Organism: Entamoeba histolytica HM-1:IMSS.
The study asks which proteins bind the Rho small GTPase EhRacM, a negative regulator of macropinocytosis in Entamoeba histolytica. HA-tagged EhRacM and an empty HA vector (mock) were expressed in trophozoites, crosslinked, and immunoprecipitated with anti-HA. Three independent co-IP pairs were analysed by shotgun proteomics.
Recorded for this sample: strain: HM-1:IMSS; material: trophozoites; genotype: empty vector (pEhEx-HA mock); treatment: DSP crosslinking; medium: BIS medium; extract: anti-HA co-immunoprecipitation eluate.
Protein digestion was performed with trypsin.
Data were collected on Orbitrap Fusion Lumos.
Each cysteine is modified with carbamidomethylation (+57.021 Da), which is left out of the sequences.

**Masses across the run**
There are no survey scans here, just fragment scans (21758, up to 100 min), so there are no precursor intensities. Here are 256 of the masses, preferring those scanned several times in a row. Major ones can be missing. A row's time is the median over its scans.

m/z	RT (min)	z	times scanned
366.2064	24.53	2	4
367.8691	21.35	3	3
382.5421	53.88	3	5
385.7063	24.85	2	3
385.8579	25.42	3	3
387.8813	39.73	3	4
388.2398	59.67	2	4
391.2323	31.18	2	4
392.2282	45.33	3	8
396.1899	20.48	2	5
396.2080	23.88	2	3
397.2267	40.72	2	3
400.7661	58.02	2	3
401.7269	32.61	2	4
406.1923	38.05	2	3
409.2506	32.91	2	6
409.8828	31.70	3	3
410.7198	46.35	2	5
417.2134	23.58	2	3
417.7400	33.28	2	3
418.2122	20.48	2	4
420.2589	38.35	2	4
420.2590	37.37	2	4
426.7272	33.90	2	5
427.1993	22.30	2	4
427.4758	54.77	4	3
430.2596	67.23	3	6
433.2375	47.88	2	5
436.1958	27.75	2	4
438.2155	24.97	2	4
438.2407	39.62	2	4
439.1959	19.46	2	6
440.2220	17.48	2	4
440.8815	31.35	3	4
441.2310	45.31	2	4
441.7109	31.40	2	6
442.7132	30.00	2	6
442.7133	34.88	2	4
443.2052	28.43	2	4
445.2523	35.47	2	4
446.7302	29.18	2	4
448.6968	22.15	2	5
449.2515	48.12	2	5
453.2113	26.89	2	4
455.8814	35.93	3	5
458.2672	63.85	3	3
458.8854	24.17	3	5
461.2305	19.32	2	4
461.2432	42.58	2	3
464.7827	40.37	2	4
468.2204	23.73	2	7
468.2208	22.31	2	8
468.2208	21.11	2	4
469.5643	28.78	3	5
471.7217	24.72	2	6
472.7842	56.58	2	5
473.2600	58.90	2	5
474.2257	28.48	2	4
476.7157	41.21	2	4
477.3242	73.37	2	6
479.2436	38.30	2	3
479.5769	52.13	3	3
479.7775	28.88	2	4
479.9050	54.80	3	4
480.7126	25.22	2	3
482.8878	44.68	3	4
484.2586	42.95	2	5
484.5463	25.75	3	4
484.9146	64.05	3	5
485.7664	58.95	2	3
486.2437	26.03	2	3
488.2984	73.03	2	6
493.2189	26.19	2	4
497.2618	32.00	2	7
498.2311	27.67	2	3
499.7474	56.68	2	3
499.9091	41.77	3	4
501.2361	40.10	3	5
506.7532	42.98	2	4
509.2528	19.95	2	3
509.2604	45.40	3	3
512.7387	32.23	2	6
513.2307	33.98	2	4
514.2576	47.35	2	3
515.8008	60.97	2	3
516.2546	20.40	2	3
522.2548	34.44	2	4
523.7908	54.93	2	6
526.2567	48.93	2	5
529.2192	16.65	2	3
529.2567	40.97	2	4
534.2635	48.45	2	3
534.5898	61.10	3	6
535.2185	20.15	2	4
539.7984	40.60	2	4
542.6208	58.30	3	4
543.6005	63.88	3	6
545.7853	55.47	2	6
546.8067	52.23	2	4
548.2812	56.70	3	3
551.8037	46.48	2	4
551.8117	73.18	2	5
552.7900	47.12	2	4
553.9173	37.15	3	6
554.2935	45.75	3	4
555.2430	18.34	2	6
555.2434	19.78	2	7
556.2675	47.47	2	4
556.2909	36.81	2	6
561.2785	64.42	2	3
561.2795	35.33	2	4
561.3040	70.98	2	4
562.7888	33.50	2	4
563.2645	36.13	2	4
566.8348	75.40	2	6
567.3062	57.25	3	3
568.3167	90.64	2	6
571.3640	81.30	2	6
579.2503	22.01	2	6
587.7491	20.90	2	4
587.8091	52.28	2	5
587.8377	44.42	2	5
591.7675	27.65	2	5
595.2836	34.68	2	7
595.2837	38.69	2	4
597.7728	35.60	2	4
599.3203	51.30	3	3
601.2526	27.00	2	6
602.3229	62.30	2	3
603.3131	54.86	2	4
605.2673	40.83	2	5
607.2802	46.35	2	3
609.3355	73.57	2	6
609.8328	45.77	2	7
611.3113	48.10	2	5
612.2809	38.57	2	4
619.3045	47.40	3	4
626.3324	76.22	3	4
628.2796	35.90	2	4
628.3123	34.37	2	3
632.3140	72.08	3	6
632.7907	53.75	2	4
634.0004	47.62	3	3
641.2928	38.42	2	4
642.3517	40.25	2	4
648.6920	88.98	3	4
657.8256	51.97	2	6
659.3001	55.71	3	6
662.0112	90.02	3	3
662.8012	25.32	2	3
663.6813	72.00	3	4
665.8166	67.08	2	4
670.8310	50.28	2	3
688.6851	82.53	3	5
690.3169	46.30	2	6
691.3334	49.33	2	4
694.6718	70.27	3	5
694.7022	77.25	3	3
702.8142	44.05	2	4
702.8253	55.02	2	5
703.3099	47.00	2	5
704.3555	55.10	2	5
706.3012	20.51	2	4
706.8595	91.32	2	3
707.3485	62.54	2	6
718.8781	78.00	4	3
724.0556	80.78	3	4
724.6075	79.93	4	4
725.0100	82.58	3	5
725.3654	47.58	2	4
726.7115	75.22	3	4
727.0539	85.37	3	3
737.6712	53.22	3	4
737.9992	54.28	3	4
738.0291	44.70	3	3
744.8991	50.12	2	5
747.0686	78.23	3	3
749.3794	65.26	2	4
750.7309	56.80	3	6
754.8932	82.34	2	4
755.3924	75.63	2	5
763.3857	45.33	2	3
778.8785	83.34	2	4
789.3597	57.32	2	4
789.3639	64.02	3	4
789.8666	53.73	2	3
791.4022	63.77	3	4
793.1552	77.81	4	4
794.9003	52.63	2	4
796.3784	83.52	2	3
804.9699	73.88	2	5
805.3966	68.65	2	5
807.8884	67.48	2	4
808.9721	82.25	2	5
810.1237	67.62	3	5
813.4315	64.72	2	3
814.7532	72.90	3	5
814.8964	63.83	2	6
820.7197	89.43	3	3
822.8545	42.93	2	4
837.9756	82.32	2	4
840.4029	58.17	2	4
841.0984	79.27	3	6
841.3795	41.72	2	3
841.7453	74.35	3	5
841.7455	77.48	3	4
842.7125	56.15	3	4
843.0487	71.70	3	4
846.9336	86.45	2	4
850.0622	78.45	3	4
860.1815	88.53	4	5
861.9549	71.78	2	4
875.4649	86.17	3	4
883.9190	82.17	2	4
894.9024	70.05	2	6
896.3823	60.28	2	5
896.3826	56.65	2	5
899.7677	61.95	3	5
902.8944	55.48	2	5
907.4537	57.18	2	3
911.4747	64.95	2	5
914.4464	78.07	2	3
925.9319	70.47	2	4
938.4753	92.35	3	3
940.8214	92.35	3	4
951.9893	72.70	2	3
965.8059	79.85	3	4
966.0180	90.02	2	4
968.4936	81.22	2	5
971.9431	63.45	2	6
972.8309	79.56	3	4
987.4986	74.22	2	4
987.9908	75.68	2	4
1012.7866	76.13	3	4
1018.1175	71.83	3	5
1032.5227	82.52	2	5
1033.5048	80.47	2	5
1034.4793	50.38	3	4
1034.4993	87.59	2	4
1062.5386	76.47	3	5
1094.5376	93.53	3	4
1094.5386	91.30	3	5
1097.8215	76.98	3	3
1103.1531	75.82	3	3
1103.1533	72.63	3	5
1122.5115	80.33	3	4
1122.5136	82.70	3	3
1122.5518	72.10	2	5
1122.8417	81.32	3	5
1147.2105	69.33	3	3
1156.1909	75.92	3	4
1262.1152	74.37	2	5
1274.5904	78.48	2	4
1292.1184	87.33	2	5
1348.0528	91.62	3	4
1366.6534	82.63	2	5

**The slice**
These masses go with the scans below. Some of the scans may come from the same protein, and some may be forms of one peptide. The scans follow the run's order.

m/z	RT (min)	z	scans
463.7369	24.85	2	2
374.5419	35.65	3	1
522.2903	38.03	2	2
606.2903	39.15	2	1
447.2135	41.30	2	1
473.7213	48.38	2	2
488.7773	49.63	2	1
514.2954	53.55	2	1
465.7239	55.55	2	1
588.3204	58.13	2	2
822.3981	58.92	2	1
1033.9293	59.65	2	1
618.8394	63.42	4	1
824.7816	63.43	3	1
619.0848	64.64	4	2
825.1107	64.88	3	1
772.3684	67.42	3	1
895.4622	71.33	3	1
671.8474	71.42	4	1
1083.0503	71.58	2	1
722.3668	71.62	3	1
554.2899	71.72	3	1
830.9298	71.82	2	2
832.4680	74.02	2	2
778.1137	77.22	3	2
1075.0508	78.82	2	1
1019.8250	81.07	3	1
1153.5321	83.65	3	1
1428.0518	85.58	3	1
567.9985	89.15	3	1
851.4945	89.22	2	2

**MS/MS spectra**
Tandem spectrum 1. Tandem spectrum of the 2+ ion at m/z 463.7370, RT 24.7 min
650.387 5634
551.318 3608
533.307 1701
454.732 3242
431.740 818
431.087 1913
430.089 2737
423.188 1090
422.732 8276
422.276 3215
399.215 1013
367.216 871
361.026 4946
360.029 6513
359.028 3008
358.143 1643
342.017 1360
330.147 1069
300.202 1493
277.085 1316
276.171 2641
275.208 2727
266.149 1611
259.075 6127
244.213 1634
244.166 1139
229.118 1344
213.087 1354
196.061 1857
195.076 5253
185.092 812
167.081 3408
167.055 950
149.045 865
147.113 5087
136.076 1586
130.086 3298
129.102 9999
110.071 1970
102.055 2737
Annotation: y1 +K at 147.113; y2 +K at 275.208; y3 +F at 422.276; y4 +E at 551.318; y5 +V at 650.387; y6++ +M(+15.99) at 399.215; b2 +EM(+15.99) at 277.085; y1-H2O at 129.102; y1-NH3 at 130.086; y4-H2O at 533.307; y6-CH4SO++ at 367.216; b2-CH4SO at 213.087; b2-H2O at 259.075; b3-H2O at 358.143; a1 at 102.055; precursor-CH4SO++ at 431.740; precursor-H2O++ at 454.732
Peptide candidates:
1) EM(+15.99)VEFKK | 0.99

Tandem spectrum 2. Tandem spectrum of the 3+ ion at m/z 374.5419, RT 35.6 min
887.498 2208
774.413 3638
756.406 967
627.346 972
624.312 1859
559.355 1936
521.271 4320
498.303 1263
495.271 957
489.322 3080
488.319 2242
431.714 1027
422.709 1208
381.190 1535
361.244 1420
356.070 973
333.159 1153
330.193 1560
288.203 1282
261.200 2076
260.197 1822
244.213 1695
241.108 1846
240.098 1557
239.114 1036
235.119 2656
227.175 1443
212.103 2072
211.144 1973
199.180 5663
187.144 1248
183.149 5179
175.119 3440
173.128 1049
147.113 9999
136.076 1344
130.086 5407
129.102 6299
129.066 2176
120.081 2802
Annotation: y1 +K at 147.113; y2 +L at 260.197; y3 +T at 361.244; y4 +H at 498.303; y5 +E at 627.346; y6 +F at 774.413; y7 +L at 887.498; b2 +HP at 235.119; b4 +LF at 495.271; b5 +E at 624.312; b6++ +H at 381.190; b7++ +T at 431.714; y1-H2O at 129.102; y1-NH3 at 130.086; y6-H2O at 756.406; b3-H2O at 330.193; b7-H2O++ at 422.709; PL-CO internal at 183.149; PL internal at 211.144; HT internal at 239.114; immonium F at 120.081
Peptide candidates:
1) HPLFEHTLK | 0.99

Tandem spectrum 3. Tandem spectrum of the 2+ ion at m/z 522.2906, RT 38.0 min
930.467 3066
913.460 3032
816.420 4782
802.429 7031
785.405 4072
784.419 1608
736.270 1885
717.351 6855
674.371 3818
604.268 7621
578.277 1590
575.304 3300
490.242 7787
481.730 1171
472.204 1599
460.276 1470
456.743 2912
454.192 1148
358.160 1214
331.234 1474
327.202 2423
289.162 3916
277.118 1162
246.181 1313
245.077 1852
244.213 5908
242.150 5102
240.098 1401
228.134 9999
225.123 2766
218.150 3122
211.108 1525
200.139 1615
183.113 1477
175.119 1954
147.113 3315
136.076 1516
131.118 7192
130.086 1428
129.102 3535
Annotation: y1 +K at 147.113; y2 +A at 218.150; y3 +I at 331.234; y4 +E at 460.276; y5 +D at 575.304; y6 +V at 674.371; y7 +Q at 802.429; b2 +LQ at 242.150; y1-H2O at 129.102; y1-NH3 at 130.086; y2-H2O at 200.139; y7-H2O at 784.419; y7-NH3 at 785.405; y8-NH3 at 913.460; y8-H2O++ at 456.743; b2-NH3 at 225.123; DEI internal at 358.160; QVDE internal at 472.204
Peptide candidates:
1) LQQVDEIAK | 0.99

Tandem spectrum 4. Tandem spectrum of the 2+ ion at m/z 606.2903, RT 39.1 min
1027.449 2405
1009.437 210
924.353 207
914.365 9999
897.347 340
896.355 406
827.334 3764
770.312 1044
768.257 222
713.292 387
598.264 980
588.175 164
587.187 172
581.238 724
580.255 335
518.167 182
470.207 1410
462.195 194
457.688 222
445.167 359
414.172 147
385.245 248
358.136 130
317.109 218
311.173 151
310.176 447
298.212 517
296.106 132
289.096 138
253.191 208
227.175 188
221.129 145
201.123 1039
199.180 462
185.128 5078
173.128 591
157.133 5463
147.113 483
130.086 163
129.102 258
Annotation: y1 +K at 147.113; y2 +Y at 310.176; y3 +C at 470.207; y4 +Q at 598.264; y5 +D at 713.292; y6 +G at 770.312; y7 +G at 827.334; y7++ at 414.172; y8 +S at 914.365; y8++ at 457.688; y9 +I at 1027.449; b2 +AL at 185.128; b3 +I at 298.212; b4 +S at 385.245; y1-H2O at 129.102; y1-NH3 at 130.086; y4-H2O at 580.255; y4-NH3 at 581.238; y8-H2O at 896.355; y8-NH3 at 897.347; y9-H2O at 1009.437; a2 at 157.133; IS-CO internal at 173.128; LI-CO internal at 199.180; IS internal at 201.123; LI internal at 227.175; QC internal at 289.096; SGGD internal at 317.109; GGDQ internal at 358.136
Peptide candidates:
1) ALISGGDQCYK | 0.99

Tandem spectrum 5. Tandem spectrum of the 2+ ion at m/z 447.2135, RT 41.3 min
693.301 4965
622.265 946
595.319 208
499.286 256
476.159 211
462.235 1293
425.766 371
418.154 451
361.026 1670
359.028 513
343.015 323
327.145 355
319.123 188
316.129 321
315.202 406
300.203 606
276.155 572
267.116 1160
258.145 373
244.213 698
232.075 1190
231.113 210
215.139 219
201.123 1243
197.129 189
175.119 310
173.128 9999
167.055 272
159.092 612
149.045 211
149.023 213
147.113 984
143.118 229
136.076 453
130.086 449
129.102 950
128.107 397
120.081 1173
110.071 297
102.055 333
Annotation: y1 +K at 147.113; y2 +E at 276.155; y3 +W at 462.235; y4 +C at 622.265; y5 +A at 693.301; b2 +SI at 201.123; y1-H2O at 129.102; y1-NH3 at 130.086; y2-H2O at 258.145; a2 at 173.128; AC internal at 232.075; WE internal at 316.129; ACW internal at 418.154; CWE internal at 476.159; immonium E at 102.055; immonium W at 159.092
Peptide candidates:
1) SIACWEK | 0.99

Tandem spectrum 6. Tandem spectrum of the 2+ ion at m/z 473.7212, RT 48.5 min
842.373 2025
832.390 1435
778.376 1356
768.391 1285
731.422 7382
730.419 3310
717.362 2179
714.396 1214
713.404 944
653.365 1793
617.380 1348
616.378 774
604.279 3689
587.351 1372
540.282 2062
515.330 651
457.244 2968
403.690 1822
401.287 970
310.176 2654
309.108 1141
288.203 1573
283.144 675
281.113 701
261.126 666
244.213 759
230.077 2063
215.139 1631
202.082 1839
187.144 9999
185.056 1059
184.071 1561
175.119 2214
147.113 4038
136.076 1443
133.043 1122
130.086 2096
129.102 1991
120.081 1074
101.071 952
Annotation: y1 +K at 147.113; y2 +Y at 310.176; y3 +F at 457.244; y4 +M(+15.99) at 604.279; y5 +L at 717.362; y6 +D at 832.390; b2 +ND at 230.077; y1-H2O at 129.102; y1-NH3 at 130.086; y4-CH4SO at 540.282; y5-CH4SO at 653.365; y6-CH4SO at 768.391; a2 at 202.082; immonium F at 120.081; immonium Y at 136.076
Peptide candidates:
1) NDLM(+15.99)FYK | 0.99

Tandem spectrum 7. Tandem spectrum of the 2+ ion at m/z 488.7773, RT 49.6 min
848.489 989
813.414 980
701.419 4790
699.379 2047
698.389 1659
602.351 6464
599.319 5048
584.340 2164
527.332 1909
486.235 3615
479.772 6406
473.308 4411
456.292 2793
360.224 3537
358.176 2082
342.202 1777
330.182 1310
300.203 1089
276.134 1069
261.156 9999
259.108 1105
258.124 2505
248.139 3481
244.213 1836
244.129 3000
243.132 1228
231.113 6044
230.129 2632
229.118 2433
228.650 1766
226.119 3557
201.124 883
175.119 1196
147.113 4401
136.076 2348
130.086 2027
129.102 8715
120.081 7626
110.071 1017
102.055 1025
Annotation: y1 +K at 147.113; y2 +N at 261.156; y3 +V at 360.224; y4 +L at 473.308; y5 +E at 602.351; y6 +V at 701.419; y7 +F at 848.489; b2 +QF at 276.134; y1-H2O at 129.102; y1-NH3 at 130.086; y2-NH3 at 244.129; y5-H2O at 584.340; b2-H2O at 258.124; b2-NH3 at 259.108; b3-NH3 at 358.176; b4-H2O at 486.235; b5-H2O at 599.319; b6-H2O at 698.389; b7-NH3 at 813.414; a2 at 248.139; precursor-H2O++ at 479.772; VE-CO internal at 201.124; VE internal at 229.118; EL internal at 243.132; VEL internal at 342.202; immonium E at 102.055; immonium F at 120.081
Peptide candidates:
1) QFVELVNK | 0.99

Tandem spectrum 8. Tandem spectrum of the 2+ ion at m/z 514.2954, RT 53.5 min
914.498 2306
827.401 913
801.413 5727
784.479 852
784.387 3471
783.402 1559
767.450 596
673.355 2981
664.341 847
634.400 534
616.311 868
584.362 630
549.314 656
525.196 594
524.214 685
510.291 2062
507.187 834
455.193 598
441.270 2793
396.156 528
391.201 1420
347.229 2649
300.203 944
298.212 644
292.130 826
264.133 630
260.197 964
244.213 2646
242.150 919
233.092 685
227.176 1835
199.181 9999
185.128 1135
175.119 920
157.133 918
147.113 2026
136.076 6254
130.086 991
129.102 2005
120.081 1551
Annotation: y1 +K at 147.113; y2 +L at 260.197; y3 +S at 347.229; y4 +Y at 510.291; y5 +Y at 673.355; y6 +Q at 801.413; y7 +I at 914.498; b2 +II at 227.176; y1-H2O at 129.102; y1-NH3 at 130.086; y6-H2O at 783.402; y6-NH3 at 784.387; a2 at 199.181; IQ internal at 242.150; QY-CO internal at 264.133; QY internal at 292.130; QYY internal at 455.193; immonium Y at 136.076
Peptide candidates:
1) IIQYYSLK | 0.99

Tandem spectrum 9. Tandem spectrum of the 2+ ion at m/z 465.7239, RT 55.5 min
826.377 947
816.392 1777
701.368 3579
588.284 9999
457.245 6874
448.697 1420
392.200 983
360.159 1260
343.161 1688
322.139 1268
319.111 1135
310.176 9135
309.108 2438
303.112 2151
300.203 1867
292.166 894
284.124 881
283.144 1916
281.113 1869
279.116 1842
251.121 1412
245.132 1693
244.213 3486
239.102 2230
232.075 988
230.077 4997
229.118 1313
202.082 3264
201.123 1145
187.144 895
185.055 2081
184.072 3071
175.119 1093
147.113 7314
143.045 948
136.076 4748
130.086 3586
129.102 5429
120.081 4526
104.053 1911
Relative to scan 6, this peptide measures about 15.99 Da lighter. Recurring here: that scan's b2, y1, y2 and y3. Moved by the same mass: that scan's y4 to 588.284, y5 to 701.368, y6 to 816.392.
Annotation: y1 +K at 147.113; y2 +Y at 310.176; y3 +F at 457.245; y4 +M at 588.284; y5 +L at 701.368; y6 +D at 816.392; b2 +ND at 230.077; b3 +L at 343.161; y1-H2O at 129.102; y1-NH3 at 130.086; y2-H2O at 292.166; a2 at 202.082; DL-CO internal at 201.123; DL internal at 229.118; LM internal at 245.132; MF-CO internal at 251.121; MF internal at 279.116; DLM internal at 360.159; LMF internal at 392.200; immonium M at 104.053; immonium F at 120.081; immonium Y at 136.076
Peptide candidates:
1) NDLMFYK | 0.99

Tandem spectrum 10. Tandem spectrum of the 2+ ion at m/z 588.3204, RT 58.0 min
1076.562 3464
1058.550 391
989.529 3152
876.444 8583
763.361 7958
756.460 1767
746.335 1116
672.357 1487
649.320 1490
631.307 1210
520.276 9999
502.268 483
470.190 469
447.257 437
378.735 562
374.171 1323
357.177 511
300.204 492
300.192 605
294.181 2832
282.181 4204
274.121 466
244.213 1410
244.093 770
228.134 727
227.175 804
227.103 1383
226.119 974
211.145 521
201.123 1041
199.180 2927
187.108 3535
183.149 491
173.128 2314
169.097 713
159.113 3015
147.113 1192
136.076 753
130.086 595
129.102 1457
Annotation: y1 +K at 147.113; y2 +F at 294.181; y4 +PE at 520.276; y5 +E at 649.320; y6 +N at 763.361; y7 +I at 876.444; y8 +I at 989.529; y9 +S at 1076.562; b2 +VS at 187.108; b3 +I at 300.192; y1-H2O at 129.102; y1-NH3 at 130.086; y4-H2O at 502.268; y5-H2O at 631.307; y6-NH3 at 746.335; y9-H2O at 1058.550; b2-H2O at 169.097; b3-H2O at 282.181; a2 at 159.113; SI-CO internal at 173.128; II-CO internal at 199.180; SI internal at 201.123; EP internal at 227.103; II internal at 227.175; IN internal at 228.134; NE internal at 244.093; INE internal at 357.177; PEF internal at 374.171; NEPE internal at 470.190
Peptide candidates:
1) VSIINEPEFK | 0.99

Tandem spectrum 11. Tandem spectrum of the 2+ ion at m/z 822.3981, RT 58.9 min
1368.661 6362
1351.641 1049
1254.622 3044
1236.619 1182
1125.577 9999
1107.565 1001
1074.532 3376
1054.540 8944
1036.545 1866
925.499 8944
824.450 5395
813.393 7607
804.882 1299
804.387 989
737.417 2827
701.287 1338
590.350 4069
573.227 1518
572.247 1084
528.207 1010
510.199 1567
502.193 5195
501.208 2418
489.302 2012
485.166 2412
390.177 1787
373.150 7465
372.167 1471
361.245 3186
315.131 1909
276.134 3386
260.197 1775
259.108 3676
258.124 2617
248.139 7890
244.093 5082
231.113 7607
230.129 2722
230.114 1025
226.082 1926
Annotation: y2 +LK at 260.197; y3 +T at 361.245; y4 +Q at 489.302; y5 +T at 590.350; y6 +F at 737.417; y7 +S at 824.450; y8 +T at 925.499; y9 +E at 1054.540; y10 +A at 1125.577; y11 +E at 1254.622; y12 +N at 1368.661; b2 +QF at 276.134; b3 +N at 390.177; y10-H2O at 1107.565; y11-H2O at 1236.619; y12-NH3 at 1351.641; b2-H2O at 258.124; b2-NH3 at 259.108; b3-H2O at 372.167; b3-NH3 at 373.150; b4-H2O at 501.208; b4-NH3 at 502.193; b5-H2O at 572.247; b5-NH3 at 573.227; b6-H2O at 701.287; a2 at 248.139; precursor-H2O++ at 813.393; NE-H2O internal at 226.082; TQ internal at 230.114; NE internal at 244.093; NEA internal at 315.131
Peptide candidates:
1) QFNEAETSFTQTLK | 0.99

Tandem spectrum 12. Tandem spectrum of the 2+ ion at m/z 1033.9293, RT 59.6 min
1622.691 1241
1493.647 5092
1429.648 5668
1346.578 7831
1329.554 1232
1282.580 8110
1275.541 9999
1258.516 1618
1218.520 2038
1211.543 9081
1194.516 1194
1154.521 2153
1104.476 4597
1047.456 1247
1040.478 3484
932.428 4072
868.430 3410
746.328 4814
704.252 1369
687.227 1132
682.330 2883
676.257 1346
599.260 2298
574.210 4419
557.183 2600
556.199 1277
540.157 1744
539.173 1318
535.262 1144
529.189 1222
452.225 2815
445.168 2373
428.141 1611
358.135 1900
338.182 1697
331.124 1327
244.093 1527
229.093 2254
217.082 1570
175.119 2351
Annotation: y1 +R at 175.119; y2 +Y at 338.182; y3 +N at 452.225; y4 +M(+15.99) at 599.260; y5 +F at 746.328; y7 +SV at 932.428; y8 +D at 1047.456; y9 +G at 1104.476; y10 +N at 1218.520; y11 +G at 1275.541; y12 +A at 1346.578; y13 +F at 1493.647; y14 +E at 1622.691; b2 +TD at 217.082; b3 +N at 331.124; b4 +N at 445.168; b5 +E at 574.210; y4-CH4SO at 535.262; y5-CH4SO at 682.330; y7-CH4SO at 868.430; y9-CH4SO at 1040.478; y10-CH4SO at 1154.521; y11-CH4SO at 1211.543; y11-NH3 at 1258.516; y12-CH4SO at 1282.580; y12-NH3 at 1329.554; y13-CH4SO at 1429.648; b4-NH3 at 428.141; b5-H2O at 556.199; b5-NH3 at 557.183; b6-NH3 at 704.252; NN internal at 229.093; NE internal at 244.093; NNE internal at 358.135
Peptide candidates:
1) TDNNEFAGNGDSVFM(+15.99)NYR | 0.99

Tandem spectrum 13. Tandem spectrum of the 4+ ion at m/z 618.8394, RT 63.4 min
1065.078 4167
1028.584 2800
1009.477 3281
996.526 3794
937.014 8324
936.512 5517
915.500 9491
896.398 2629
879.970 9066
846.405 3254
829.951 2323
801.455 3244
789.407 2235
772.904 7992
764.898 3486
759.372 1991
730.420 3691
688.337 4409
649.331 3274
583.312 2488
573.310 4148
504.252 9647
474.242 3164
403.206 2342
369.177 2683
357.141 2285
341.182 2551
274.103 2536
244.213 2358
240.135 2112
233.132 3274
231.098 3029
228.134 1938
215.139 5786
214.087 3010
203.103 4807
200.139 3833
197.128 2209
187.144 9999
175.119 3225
Annotation: y1 +R at 175.119; y4 +GNG at 403.206; y5 +T at 504.252; y7 +LI at 730.420; y8 +A at 801.455; y9 +N at 915.500; y10 +L at 1028.584; y14++ at 772.904; y16++ +TI at 879.970; y17++ +L at 936.512; y20++ +GSI at 1065.078; b2 +IT at 215.139; b2-H2O at 197.128; b6-H2O at 583.312; a2 at 187.144; LN-CO internal at 200.139; TE-CO internal at 203.103; LN internal at 228.134; TE internal at 231.098; EGS internal at 274.103; y17++ iso1 at 937.014
Peptide candidates:
1) ITEGSILTIHQNHLNALITGNGR | 0.99

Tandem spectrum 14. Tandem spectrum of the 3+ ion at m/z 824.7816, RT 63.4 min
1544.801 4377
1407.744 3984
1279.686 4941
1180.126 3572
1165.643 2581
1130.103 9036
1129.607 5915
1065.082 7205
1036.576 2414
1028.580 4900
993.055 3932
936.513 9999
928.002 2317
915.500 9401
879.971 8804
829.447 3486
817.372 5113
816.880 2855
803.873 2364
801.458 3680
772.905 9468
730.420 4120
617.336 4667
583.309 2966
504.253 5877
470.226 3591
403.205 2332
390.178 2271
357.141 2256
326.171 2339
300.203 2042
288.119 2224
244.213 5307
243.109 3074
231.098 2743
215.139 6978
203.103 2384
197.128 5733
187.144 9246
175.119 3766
Same neutral mass as scan 13, in a different charge state and at about the same time. Recurring here: that scan's y7, y8, y9, y10, y14++, y16++, y17++ and y20++.
Annotation: y1 +R at 175.119; y4 +GNG at 403.205; y5 +T at 504.253; y6 +I at 617.336; y7 +L at 730.420; y8 +A at 801.458; y9 +N at 915.500; y10 +L at 1028.580; y11 +H at 1165.643; y12 +N at 1279.686; y13 +Q at 1407.744; y14 +H at 1544.801; y14++ at 772.905; y15++ +I at 829.447; y16++ +T at 879.971; y17++ +L at 936.513; y18++ +I at 993.055; y19++ +S at 1036.576; y20++ +G at 1065.082; y21++ +E at 1129.607; y22++ +T at 1180.126; b2 +IT at 215.139; y17-NH3++ at 928.002; b2-H2O at 197.128; b3-H2O at 326.171; b5-H2O at 470.226; b6-H2O at 583.309; a2 at 187.144; TE-CO internal at 203.103; TE internal at 231.098; QN internal at 243.109; TEG internal at 288.119; y21++ iso1 at 1130.103
Peptide candidates:
1) ITEGSILTIHQNHLNALITGNGR | 0.99

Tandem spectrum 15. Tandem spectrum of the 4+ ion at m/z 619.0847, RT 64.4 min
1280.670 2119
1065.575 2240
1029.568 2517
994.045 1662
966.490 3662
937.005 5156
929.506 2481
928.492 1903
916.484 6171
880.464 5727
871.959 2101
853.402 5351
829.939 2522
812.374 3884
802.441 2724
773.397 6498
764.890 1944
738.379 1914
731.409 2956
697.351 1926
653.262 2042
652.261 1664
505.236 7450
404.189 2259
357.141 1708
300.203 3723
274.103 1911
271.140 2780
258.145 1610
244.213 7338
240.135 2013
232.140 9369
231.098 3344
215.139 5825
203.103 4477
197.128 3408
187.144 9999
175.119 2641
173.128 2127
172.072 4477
Against scan 13, this peptide measures about 0.98 Da heavier. Recurring here: that scan's b2 and y1. Moved by the same mass: that scan's y4 to 404.189, y5 to 505.236, y7 to 731.409, y8 to 802.441, y9 to 916.484.
Annotation: y1 +R at 175.119; y2 +G at 232.140; y4 +GN(+0.98) at 404.189; y5 +T at 505.236; y7 +LI at 731.409; y8 +A at 802.441; y9 +N at 916.484; y10 +L at 1029.568; y12 +NH at 1280.670; y14++ +HQ at 773.397; y15++ +I at 829.939; y16++ +T at 880.464; y17++ +L at 937.005; b2 +IT at 215.139; b16++ at 871.959; y14-NH3++ at 764.890; b2-H2O at 197.128; a2 at 187.144; TE-CO internal at 203.103; TE internal at 231.098; GSI-H2O internal at 240.135; GSI internal at 258.145; EGS internal at 274.103
Peptide candidates:
1) ITEGSILTIHQNHLNALITGN(+0.98)GR | 0.98

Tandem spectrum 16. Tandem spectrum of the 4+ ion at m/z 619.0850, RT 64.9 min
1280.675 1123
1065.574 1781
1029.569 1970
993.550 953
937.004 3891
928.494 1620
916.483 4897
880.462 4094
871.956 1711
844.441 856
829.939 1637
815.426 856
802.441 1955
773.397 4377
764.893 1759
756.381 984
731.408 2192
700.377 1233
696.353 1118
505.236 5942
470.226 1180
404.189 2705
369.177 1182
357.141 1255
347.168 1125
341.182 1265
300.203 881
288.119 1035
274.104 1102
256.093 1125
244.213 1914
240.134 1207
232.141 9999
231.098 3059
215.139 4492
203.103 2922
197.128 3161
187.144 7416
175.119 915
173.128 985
Same precursor as scan 15 and at about the same time. Recurring here: scan 15's y8, y9, y10, y12, y14++, y15++, y16++ and y17++.
Annotation: y1 +R at 175.119; y2 +G at 232.141; y3 +N(+0.98) at 347.168; y4 +G at 404.189; y5 +T at 505.236; y7 +LI at 731.408; y8 +A at 802.441; y9 +N at 916.483; y10 +L at 1029.569; y12 +NH at 1280.675; y14++ +HQ at 773.397; y15++ +I at 829.939; y16++ +T at 880.462; y17++ +L at 937.004; y18++ +I at 993.550; b2 +IT at 215.139; b16++ at 871.956; y13-NH3++ at 696.353; b2-H2O at 197.128; b5-H2O at 470.226; a2 at 187.144; TE-CO internal at 203.103; TE internal at 231.098; EGS-H2O internal at 256.093; EGS internal at 274.104; TEG internal at 288.119
Peptide candidates:
1) ITEGSILTIHQNHLNALITGN(+0.98)GR | 0.99

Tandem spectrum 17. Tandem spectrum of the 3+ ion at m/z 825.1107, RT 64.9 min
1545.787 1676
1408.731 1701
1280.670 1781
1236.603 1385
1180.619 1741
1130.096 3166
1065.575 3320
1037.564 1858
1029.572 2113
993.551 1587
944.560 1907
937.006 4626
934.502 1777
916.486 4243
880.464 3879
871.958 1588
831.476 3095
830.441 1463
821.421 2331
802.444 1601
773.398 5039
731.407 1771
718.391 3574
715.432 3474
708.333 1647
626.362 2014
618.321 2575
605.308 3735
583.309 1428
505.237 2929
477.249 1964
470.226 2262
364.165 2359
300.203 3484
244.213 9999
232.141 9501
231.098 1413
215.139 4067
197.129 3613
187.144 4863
The same neutral mass as scan 15, at another charge and at about the same time. Shared peaks include scan 15's y7, y8, y9, y10, y12, y14++, y16++ and y17++.
Annotation: y2 +GR at 232.141; y5 +TGN(+0.98) at 505.237; y6 +I at 618.321; y7 +L at 731.407; y8 +A at 802.444; y9 +N at 916.486; y10 +L at 1029.572; y12 +NH at 1280.670; y13 +Q at 1408.731; y14 +H at 1545.787; y14++ at 773.398; y16++ +TI at 880.464; y17++ +L at 937.006; y18++ +I at 993.551; y21++ +EGS at 1130.096; y22++ +T at 1180.619; b2 +IT at 215.139; b16++ at 871.958; y15-NH3++ at 821.421; b2-H2O at 197.129; b5-H2O at 470.226; b6-H2O at 583.309; a2 at 187.144; TE internal at 231.098
Peptide candidates:
1) ITEGSILTIHQNHLNALITGN(+0.98)GR | 0.98

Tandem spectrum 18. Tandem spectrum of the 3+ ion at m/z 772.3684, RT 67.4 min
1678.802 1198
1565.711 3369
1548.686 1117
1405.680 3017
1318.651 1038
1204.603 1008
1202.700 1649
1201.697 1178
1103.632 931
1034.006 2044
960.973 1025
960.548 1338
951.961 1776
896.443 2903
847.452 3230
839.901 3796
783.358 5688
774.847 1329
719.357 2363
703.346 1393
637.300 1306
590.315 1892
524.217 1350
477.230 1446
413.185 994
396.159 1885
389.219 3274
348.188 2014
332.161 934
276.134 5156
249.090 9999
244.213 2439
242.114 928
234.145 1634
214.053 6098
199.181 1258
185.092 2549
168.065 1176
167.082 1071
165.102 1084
Annotation: y2 +SK at 234.145; y3 +N at 348.188; y4 +E at 477.230; y5 +L at 590.315; y6 +E at 719.357; y7 +K at 847.452; y10 +DEI at 1204.603; y11 +N at 1318.651; y12 +S at 1405.680; y12++ at 703.346; y13 +C at 1565.711; y13++ at 783.358; y14 +I at 1678.802; y14++ at 839.901; y15++ +L at 896.443; y17++ +FQ at 1034.006; b2 +TM(+15.99) at 249.090; b3 +F at 396.159; b4 +Q at 524.217; b5 +L at 637.300; y13-NH3 at 1548.686; y13-NH3++ at 774.847; y16-NH3++ at 951.961; b2-CH4SO at 185.092; b3-CH4SO at 332.161; FQ internal at 276.134; FQL internal at 389.219
Peptide candidates:
1) TM(+15.99)FQLICSNDEIKELENSK | 0.99

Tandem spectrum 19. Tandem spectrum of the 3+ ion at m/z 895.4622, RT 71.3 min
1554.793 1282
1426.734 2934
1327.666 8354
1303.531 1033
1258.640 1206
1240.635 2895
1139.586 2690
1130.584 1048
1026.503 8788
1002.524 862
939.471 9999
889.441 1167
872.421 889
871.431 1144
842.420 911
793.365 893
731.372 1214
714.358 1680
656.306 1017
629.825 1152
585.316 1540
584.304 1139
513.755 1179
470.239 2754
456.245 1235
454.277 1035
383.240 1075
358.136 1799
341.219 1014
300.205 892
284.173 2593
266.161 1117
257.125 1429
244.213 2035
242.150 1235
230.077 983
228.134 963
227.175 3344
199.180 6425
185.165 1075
Annotation: y2 +HK at 284.173; y3 +V at 383.240; y4 +A at 454.277; y5 +M at 585.316; y6 +E at 714.358; y7 +Q at 842.420; y8 +P at 939.471; y8++ at 470.239; y9 +S at 1026.503; y9++ at 513.755; y10 +L at 1139.586; y11 +T at 1240.635; y12 +S at 1327.666; y13 +V at 1426.734; y14 +Q at 1554.793; b2 +LL at 227.175; b3 +N at 341.219; b4 +D at 456.245; b5 +Q at 584.304; b6 +F at 731.372; b8 +GT at 889.441; b9 +L at 1002.524; b10 +Q at 1130.584; b11 +Q at 1258.640; y2-H2O at 266.161; b8-H2O at 871.431; b8-NH3 at 872.421; a2 at 199.180; LN internal at 228.134; ND internal at 230.077; LQ internal at 242.150; QQ internal at 257.125; NDQ internal at 358.136; PQEMAV internal at 656.306
Peptide candidates:
1) LLNDQFGTLQQVSTLSPQEMAVHK | 0.99

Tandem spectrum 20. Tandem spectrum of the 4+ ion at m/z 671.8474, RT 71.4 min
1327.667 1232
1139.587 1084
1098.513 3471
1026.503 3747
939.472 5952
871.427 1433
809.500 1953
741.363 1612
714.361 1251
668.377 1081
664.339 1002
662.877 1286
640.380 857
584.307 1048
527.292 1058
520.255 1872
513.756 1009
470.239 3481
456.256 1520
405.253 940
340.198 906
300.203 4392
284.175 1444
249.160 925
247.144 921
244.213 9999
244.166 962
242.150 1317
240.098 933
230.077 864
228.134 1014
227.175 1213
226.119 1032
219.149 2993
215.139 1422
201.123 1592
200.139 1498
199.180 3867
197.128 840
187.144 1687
Same neutral mass as scan 19, at another charge and at about the same time. The peaks in common include that scan's y2, y6, y8, y8++, y9, y9++, y10 and y12.
Annotation: y2 +HK at 284.175; y6 at 714.361; y8 +PQ at 939.472; y8++ at 470.239; y9 +S at 1026.503; y9++ at 513.756; y10 +L at 1139.587; y12 +ST at 1327.667; y12++ at 664.339; b2 +LL at 227.175; b5 +NDQ at 584.307; b8-H2O at 871.427; a2 at 199.180
Peptide candidates:
1) LLNDQFGTLQQVSTLSPQEMAVHK | 0.90

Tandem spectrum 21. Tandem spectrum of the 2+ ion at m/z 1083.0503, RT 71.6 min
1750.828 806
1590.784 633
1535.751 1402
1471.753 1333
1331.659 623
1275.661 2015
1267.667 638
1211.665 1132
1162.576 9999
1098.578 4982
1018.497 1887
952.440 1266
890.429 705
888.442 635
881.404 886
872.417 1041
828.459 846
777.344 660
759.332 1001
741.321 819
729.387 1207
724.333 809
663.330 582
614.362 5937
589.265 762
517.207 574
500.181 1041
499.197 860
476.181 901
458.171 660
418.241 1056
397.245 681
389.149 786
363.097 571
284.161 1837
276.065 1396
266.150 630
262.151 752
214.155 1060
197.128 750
Annotation: y6 at 663.330; y8 +AM(+15.99) at 881.404; y9 +A at 952.440; y11 +PI at 1162.576; y12 +L at 1275.661; y16 at 1750.828; b7 at 777.344; b8 +L at 890.429; y9-CH4SO at 888.442; y11-CH4SO at 1098.578; y12-CH4SO at 1211.665; y14-H2O++ at 729.387; b2-H2O at 197.128; b3-H2O at 284.161; b4-H2O at 397.245; b7-H2O at 759.332; b8-H2O at 872.417; CD internal at 276.065; CDS internal at 363.097; ICD internal at 389.149; SICD internal at 476.181
Peptide candidates:
1) ITSICDSLLPIAAM(+15.99)NTETAK | 0.90

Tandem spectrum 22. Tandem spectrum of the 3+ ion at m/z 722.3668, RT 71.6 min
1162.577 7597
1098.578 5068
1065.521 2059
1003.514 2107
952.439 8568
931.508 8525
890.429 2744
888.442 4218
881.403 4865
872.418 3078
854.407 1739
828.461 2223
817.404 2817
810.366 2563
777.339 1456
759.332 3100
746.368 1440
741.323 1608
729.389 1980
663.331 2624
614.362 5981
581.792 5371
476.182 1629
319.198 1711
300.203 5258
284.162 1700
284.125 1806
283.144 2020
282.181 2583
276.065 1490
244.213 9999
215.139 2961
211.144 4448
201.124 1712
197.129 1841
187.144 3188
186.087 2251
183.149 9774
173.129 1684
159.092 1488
The same neutral mass as scan 21, at another charge and at about the same time. The peaks in common include that scan's b7, b8, y6, y8, y9 and y11.
Annotation: y3 +TAK at 319.198; y6 +NTE at 663.331; y7 +M(+15.99) at 810.366; y8 +A at 881.403; y9 +A at 952.439; y10 +I at 1065.521; y11 +P at 1162.577; y11++ at 581.792; b2 +IT at 215.139; b7 at 777.339; b8 +L at 890.429; b9 +L at 1003.514; y2-NH3 at 201.124; y7-CH4SO at 746.368; y8-CH4SO at 817.404; y9-CH4SO at 888.442; y11-CH4SO at 1098.578; y14-H2O++ at 729.389; b2-H2O at 197.129; b3-H2O at 284.162; b7-H2O at 759.332; b8-H2O at 872.418; a2 at 187.144; LP-CO internal at 183.149; LP internal at 211.144; CD internal at 276.065; PIA internal at 282.181; SICD internal at 476.182
Peptide candidates:
1) ITSICDSLLPIAAM(+15.99)NTETAK | 0.99

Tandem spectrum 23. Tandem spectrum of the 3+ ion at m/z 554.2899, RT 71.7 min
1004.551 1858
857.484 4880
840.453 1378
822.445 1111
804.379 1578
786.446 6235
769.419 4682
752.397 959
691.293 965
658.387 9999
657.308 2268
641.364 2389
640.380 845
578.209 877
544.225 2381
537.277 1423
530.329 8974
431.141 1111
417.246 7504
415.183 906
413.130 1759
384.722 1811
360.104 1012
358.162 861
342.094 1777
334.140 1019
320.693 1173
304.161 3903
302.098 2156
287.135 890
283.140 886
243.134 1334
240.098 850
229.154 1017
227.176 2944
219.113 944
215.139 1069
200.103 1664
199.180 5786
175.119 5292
Annotation: y1 +R at 175.119; y2 +E at 304.161; y3 +I at 417.246; y4 +L at 530.329; y5 +Q at 658.387; y6 +Q at 786.446; y7 +A at 857.484; y8 +F at 1004.551; b2 +IL at 227.176; b6 at 657.308; b7 +F at 804.379; y2-NH3 at 287.135; y5-H2O at 640.380; y5-NH3 at 641.364; y5-H2O++ at 320.693; y6-NH3 at 769.419; y6-H2O++ at 384.722; y7-NH3 at 840.453; a2 at 199.180; AQ internal at 200.103; LE-CO internal at 215.139; AF internal at 219.113; LE internal at 243.134; DDA internal at 302.098; DAF internal at 334.140; EDD-H2O internal at 342.094; LED internal at 358.162; EDD internal at 360.104; EDDA internal at 431.141
Peptide candidates:
1) ILEDDAFAQQLIER | 0.99

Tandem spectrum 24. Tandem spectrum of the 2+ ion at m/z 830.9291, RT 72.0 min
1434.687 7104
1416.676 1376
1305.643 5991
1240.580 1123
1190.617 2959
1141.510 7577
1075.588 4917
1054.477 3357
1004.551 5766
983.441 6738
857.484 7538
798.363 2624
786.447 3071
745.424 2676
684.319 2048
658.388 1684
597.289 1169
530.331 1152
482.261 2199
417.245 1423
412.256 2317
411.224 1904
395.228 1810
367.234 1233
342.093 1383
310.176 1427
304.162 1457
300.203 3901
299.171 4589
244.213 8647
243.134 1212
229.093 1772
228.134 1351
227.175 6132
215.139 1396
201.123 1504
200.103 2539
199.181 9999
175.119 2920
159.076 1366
Same neutral mass as scan 23, at another charge and at about the same time. Recurring here: scan 23's y1, y2, y3, y4, y5, y6, y7 and y8.
Annotation: y1 +R at 175.119; y2 +E at 304.162; y3 +I at 417.245; y4 +L at 530.331; y5 +Q at 658.388; y6 +Q at 786.447; y7 +A at 857.484; y8 +F at 1004.551; y9 +A at 1075.588; y10 +D at 1190.617; y11 +D at 1305.643; y12 +E at 1434.687; b2 +IL at 227.175; y12-H2O at 1416.676; a2 at 199.181; LE-CO internal at 215.139; LE internal at 243.134
Peptide candidates:
1) ILEDDAFAQQLIER | 0.99
Probable co-eluting peptide: QAVIIGYFSDASVSAGQNSDATYK [z=3] - b2 at 200.103; b3 at 299.171; y2 at 310.176; y3 at 411.224; b4 at 412.256; y4 at 482.261; y5 at 597.289; y6 at 684.319; b7 at 745.424; y7 at 798.363; y9 at 983.441; y10 at 1054.477; y11 at 1141.510; y12 at 1240.580

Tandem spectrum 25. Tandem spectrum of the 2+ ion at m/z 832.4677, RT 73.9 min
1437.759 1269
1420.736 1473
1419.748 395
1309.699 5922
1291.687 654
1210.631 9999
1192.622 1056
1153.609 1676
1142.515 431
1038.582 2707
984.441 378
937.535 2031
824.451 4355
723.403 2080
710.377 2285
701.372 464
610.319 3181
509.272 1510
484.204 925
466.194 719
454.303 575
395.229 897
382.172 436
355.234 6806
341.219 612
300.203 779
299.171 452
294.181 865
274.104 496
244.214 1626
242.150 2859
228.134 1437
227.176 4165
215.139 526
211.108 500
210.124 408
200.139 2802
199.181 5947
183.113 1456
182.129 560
Annotation: y2 +FK at 294.181; y3 +T at 395.229; y4 +N at 509.272; y5 +T at 610.319; y6 +L at 723.403; y7 +T at 824.451; y8 +L at 937.535; y9 +T at 1038.582; y10 +D at 1153.609; y11 +G at 1210.631; y12 +V at 1309.699; y13 +Q at 1437.759; b2 +IL at 227.176; b3 +Q at 355.234; b4 +V at 454.303; y11-H2O at 1192.622; y12-H2O at 1291.687; y13-H2O at 1419.748; y13-NH3 at 1420.736; b7-NH3 at 710.377; a2 at 199.181; QV-CO internal at 200.139; TL internal at 215.139; QV internal at 228.134; LQ internal at 242.150; GDT internal at 274.104; LQV internal at 341.219
Peptide candidates:
1) ILQVGDTLTLTNTFK | 0.99

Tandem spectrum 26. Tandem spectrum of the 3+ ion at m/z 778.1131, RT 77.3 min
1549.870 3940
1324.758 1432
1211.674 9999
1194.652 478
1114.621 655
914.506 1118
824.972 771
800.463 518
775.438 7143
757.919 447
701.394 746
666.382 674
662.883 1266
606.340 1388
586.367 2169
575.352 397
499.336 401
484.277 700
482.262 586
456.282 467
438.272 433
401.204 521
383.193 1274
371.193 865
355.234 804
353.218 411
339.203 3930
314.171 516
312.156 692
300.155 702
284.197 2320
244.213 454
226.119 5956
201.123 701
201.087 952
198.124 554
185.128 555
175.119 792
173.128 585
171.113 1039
Annotation: y1 +R at 175.119; y4 +PVK at 499.336; y5 +S at 586.367; y6 +D at 701.394; y7 +V at 800.463; y8 +N at 914.506; y10 +SL at 1114.621; y11 +P at 1211.674; y11++ at 606.340; y12 +L at 1324.758; y12++ at 662.883; y14 +PQ at 1549.870; y14++ at 775.438; y15++ +V at 824.972; b2 +GL at 171.113; b3 +I at 284.197; b4 +A at 355.234; b5 +E at 484.277; y11-NH3 at 1194.652; b7-H2O at 666.382; a5 at 456.282; VT-CO internal at 173.128; IA internal at 185.128; PQ-CO internal at 198.124; AE internal at 201.087; VT internal at 201.123; PQ internal at 226.119; AEV internal at 300.155; IAE internal at 314.171; PQL internal at 339.203; AEVT internal at 401.204; VPQL internal at 438.272
Peptide candidates:
1) GLIAEVTVPQLPSLNVDSPVKR | 0.99

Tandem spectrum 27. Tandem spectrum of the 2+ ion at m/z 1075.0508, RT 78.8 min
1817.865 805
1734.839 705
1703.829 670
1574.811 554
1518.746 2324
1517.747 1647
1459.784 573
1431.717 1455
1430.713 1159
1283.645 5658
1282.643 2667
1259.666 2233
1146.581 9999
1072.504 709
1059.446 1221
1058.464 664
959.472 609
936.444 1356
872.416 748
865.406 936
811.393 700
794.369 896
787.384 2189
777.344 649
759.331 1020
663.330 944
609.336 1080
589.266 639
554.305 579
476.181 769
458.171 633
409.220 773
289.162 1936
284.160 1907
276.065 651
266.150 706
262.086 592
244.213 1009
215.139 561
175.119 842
Compared with scan 22, this peptide measures about 15.99 Da lighter. Recurring here: that scan's b2, b7 and y6. Moved by the same mass: scan 22's y7 to 794.369, y8 to 865.406, y9 to 936.444, y11 to 1146.581.
Annotation: y6 at 663.330; y7 +M at 794.369; y8 +A at 865.406; y9 +A at 936.444; y11 +PI at 1146.581; y12 +L at 1259.666; y14 +SL at 1459.784; y15 +D at 1574.811; y16 +C at 1734.839; b2 +IT at 215.139; b7 at 777.344; y18-NH3++ at 959.472; b3-H2O at 284.160; b7-H2O at 759.331; b8-H2O at 872.416; CD internal at 276.065; SICD internal at 476.181
Peptide candidates:
1) ITSICDSLLPIAAMNTETAK | 0.99
Probable co-eluting peptide: ALM(+15.99)NGQSFPINFSDSISFR [z=2] - y1 at 175.119; y3 at 409.220; y5 at 609.336; y7 at 811.393; y9 at 1072.504; y11 at 1282.643

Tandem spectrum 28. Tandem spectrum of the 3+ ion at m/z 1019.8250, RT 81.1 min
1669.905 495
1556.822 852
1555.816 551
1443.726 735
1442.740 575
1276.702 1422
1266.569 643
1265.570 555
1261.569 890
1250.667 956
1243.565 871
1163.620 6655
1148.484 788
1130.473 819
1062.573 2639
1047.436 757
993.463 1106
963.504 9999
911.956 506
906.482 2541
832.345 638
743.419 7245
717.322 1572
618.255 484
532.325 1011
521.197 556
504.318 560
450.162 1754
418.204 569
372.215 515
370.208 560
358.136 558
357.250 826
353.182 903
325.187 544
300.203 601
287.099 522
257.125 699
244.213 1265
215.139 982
Annotation: y4 at 532.325; y6 +PN at 743.419; y6++ at 372.215; y7 +Y at 906.482; y8 +G at 963.504; y9 +V at 1062.573; y10 +T at 1163.620; y11 +I at 1276.702; b6 at 618.255; b7 +V at 717.322; b8 +D at 832.345; b10 +SQ at 1047.436; b11 +T at 1148.484; b12 +I at 1261.569; b11-H2O at 1130.473; b12-H2O at 1243.565; IT internal at 215.139; GND internal at 287.099; GNDA internal at 358.136; YGND internal at 450.162
Peptide candidates:
1) GITGCEVDSQTIYGNDAITVGYPNPFLR | 0.90

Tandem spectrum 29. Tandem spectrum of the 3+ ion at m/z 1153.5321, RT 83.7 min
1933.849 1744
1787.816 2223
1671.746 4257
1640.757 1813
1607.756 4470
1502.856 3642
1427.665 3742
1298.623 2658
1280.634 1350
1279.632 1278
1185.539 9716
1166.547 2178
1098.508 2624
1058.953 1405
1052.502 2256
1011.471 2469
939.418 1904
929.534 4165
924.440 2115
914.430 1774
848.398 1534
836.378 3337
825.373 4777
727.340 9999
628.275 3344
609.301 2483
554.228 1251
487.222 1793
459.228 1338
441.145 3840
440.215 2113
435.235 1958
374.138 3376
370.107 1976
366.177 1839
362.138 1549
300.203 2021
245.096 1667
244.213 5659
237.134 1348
Annotation: y3 +PYR at 435.235; y5 +SS at 609.301; y7 +SE at 825.373; y8 +V at 924.440; y9 +S at 1011.471; y10 +S at 1098.508; y11 +S at 1185.539; y12 +I at 1298.623; y13 +E at 1427.665; y15 +PM(+15.99) at 1671.746; y15++ at 836.378; y17 +DF at 1933.849; b2 +VH at 237.134; b3 +E at 366.177; b5 +FD at 628.275; b6 +V at 727.340; b8 +PD at 939.418; b9 +I at 1052.502; b10 +N at 1166.547; b11 +I at 1279.632; b14 +M(+15.99)VD at 1640.757; b15 +F at 1787.816; y15-CH4SO at 1607.756; PM(+15.99) internal at 245.096; M(+15.99)VD internal at 362.138; PM(+15.99)E internal at 374.138; PDIN internal at 440.215; PM(+15.99)EI internal at 487.222; b11 iso1 at 1280.634
Peptide candidates:
1) VHEFDVPDINIM(+15.99)VDFPM(+15.99)EISSSVSESSPYR | 0.99

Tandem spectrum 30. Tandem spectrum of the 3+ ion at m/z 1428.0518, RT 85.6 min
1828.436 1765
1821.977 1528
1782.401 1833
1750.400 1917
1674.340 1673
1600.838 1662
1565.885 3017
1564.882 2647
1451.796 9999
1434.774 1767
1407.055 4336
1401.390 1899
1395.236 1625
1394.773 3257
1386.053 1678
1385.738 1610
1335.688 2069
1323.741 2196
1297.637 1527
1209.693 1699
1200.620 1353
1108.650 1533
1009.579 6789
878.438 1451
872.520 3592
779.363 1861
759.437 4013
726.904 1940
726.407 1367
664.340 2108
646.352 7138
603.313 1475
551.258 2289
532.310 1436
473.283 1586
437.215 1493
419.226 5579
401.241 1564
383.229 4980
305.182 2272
Annotation: y3 +ASK at 305.182; y4 +N at 419.226; y5 +I at 532.310; y6 +N at 646.352; y7 +I at 759.437; y8 +L at 872.520; y9 +H at 1009.579; y10 +V at 1108.650; y11 +T at 1209.693; y12 +N at 1323.741; y13 +A at 1394.773; y14 +G at 1451.796; y14++ at 726.407; y15 +I at 1564.882; y17 +EQ at 1821.977; b4 at 401.241; y14-NH3 at 1434.774; b4-H2O at 383.229; b6-H2O at 603.313; y14++ iso1 at 726.904; y15 iso1 at 1565.885
Peptide candidates:
1) SLSIYGVSEM(+15.99)GYKPELLTSELM(+15.99)EQIGANTVHLININASK | 0.90

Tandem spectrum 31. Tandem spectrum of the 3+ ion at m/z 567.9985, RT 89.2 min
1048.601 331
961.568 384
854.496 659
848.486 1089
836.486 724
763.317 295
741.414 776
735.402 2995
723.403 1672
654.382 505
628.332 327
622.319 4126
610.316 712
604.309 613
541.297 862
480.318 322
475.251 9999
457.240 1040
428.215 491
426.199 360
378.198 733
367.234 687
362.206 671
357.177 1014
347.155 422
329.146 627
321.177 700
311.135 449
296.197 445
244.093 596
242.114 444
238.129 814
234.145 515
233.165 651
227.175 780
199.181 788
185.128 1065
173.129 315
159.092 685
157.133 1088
Annotation: y2 +SK at 234.145; y3 +S at 321.177; y4 +G at 378.198; y5 +P at 475.251; y5++ at 238.129; y6 +F at 622.319; y7 +L at 735.402; y8 +I at 848.486; y9 +L at 961.568; y10 +S at 1048.601; b2 +IA at 185.128; b5 +LDQ at 541.297; b6 +L at 654.382; b7 +S at 741.414; b8 +L at 854.496; y5-H2O at 457.240; y6-H2O at 604.309; b7-H2O at 723.403; b8-H2O at 836.486; a2 at 157.133; LI-CO internal at 199.181; LI internal at 227.175; PGS internal at 242.114; DQ internal at 244.093; PGSS internal at 329.146; LDQ internal at 357.177; ALDQ internal at 428.215
Peptide candidates:
1) IALDQLSLILFPGSSK | 0.99

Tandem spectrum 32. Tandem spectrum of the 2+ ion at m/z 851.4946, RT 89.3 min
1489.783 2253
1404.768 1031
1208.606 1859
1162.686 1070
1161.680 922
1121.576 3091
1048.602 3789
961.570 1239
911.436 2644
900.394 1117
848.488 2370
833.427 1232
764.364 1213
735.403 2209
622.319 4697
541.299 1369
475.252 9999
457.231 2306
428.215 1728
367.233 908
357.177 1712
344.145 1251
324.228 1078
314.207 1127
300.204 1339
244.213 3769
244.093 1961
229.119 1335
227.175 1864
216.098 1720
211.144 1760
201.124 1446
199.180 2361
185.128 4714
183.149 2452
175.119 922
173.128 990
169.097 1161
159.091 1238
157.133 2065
The same neutral mass as scan 31, at another charge and at about the same time. The peaks in common include scan 31's b2, b5, y5, y6, y7, y8, y9 and y10.
Annotation: y5 at 475.252; y6 +F at 622.319; y7 +L at 735.403; y8 +I at 848.488; y9 +L at 961.570; y10 +S at 1048.602; y11 +L at 1161.680; y13 +DQ at 1404.768; b2 +IA at 185.128; b5 +LDQ at 541.299; a2 at 157.133; LS-CO internal at 173.128; LI-CO internal at 199.180; LS internal at 201.124; DQ-CO internal at 216.098; LI internal at 227.175; LD internal at 229.119; DQ internal at 244.093; LSL internal at 314.207; LDQ internal at 357.177; ALDQ internal at 428.215; y11 iso1 at 1162.686
Peptide candidates:
1) IALDQLSLILFPGSSK | 0.99

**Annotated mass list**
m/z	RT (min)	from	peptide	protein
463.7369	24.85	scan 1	EM(+15.99)VEFKK	Glycosyltransferase, putative (C4M353)
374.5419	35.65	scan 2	HPLFEHTLK	Glycosyltransferase, putative (C4M353)
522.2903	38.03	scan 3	LQQVDEIAK	Glycosyltransferase, putative (C4M353)
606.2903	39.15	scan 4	ALISGGDQCYK	Glycosyltransferase, putative (C4M353)
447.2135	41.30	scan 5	SIACWEK	Glycosyltransferase, putative (C4M353)
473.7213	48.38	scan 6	NDLM(+15.99)FYK	Glycosyltransferase, putative (C4M353)
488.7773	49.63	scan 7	QFVELVNK	Glycosyltransferase, putative (C4M353)
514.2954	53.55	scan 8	IIQYYSLK	Glycosyltransferase, putative (C4M353)
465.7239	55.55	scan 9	NDLMFYK	Glycosyltransferase, putative (C4M353)
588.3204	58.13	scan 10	VSIINEPEFK	Glycosyltransferase, putative (C4M353)
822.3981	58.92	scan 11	QFNEAETSFTQTLK	Glycosyltransferase, putative (C4M353)
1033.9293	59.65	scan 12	TDNNEFAGNGDSVFM(+15.99)NYR	Glycosyltransferase, putative (C4M353)
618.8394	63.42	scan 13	ITEGSILTIHQNHLNALITGNGR	Glycosyltransferase, putative (C4M353)
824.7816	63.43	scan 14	ITEGSILTIHQNHLNALITGNGR	Glycosyltransferase, putative (C4M353)
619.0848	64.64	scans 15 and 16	ITEGSILTIHQNHLNALITGN(+0.98)GR	Glycosyltransferase, putative (C4M353)
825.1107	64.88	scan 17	ITEGSILTIHQNHLNALITGN(+0.98)GR	Glycosyltransferase, putative (C4M353)
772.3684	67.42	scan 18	TM(+15.99)FQLICSNDEIKELENSK	Glycosyltransferase, putative (C4M353)
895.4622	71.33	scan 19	LLNDQFGTLQQVSTLSPQEMAVHK	Glycosyltransferase, putative (C4M353)
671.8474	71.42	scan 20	LLNDQFGTLQQVSTLSPQEMAVHK	Glycosyltransferase, putative (C4M353)
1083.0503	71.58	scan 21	ITSICDSLLPIAAM(+15.99)NTETAK	Glycosyltransferase, putative (C4M353)
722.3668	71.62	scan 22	ITSICDSLLPIAAM(+15.99)NTETAK	Glycosyltransferase, putative (C4M353)
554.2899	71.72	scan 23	ILEDDAFAQQLIER	Glycosyltransferase, putative (C4M353)
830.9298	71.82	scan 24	ILEDDAFAQQLIER	Glycosyltransferase, putative (C4M353)
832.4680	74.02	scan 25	ILQVGDTLTLTNTFK	Glycosyltransferase, putative (C4M353)
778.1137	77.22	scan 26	GLIAEVTVPQLPSLNVDSPVKR	Glycosyltransferase, putative (C4M353)
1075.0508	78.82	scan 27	ITSICDSLLPIAAMNTETAK	Glycosyltransferase, putative (C4M353)
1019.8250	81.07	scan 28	GITGCEVDSQTIYGNDAITVGYPNPFLR	Glycosyltransferase, putative (C4M353)
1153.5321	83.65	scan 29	VHEFDVPDINIM(+15.99)VDFPM(+15.99)EISSSVSESSPYR	Glycosyltransferase, putative (C4M353)
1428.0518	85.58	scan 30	SLSIYGVSEM(+15.99)GYKPELLTSELM(+15.99)EQIGANTVHLININASK	Glycosyltransferase, putative (C4M353)
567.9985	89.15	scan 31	IALDQLSLILFPGSSK	Glycosyltransferase, putative (C4M353)
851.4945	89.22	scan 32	IALDQLSLILFPGSSK	Glycosyltransferase, putative (C4M353)

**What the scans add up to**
- Scans 1, 2, 3, 4, 5, 6, 7, 8, 9, 10, 11, 12, 13, 14, 15, 16, 17, 18, 19, 20, 21, 22, 23, 24, 25, 26, 27, 28, 29, 30, 31 and 32: 22 peptides of Glycosyltransferase, putative (EHI_085980, C4M353). These scans cover residues 13-55, 68-137, 143-166, 240-263, 267-288, 343-381, 384-427, 433-457, 476-523 and 572-590 of its 1375 residues.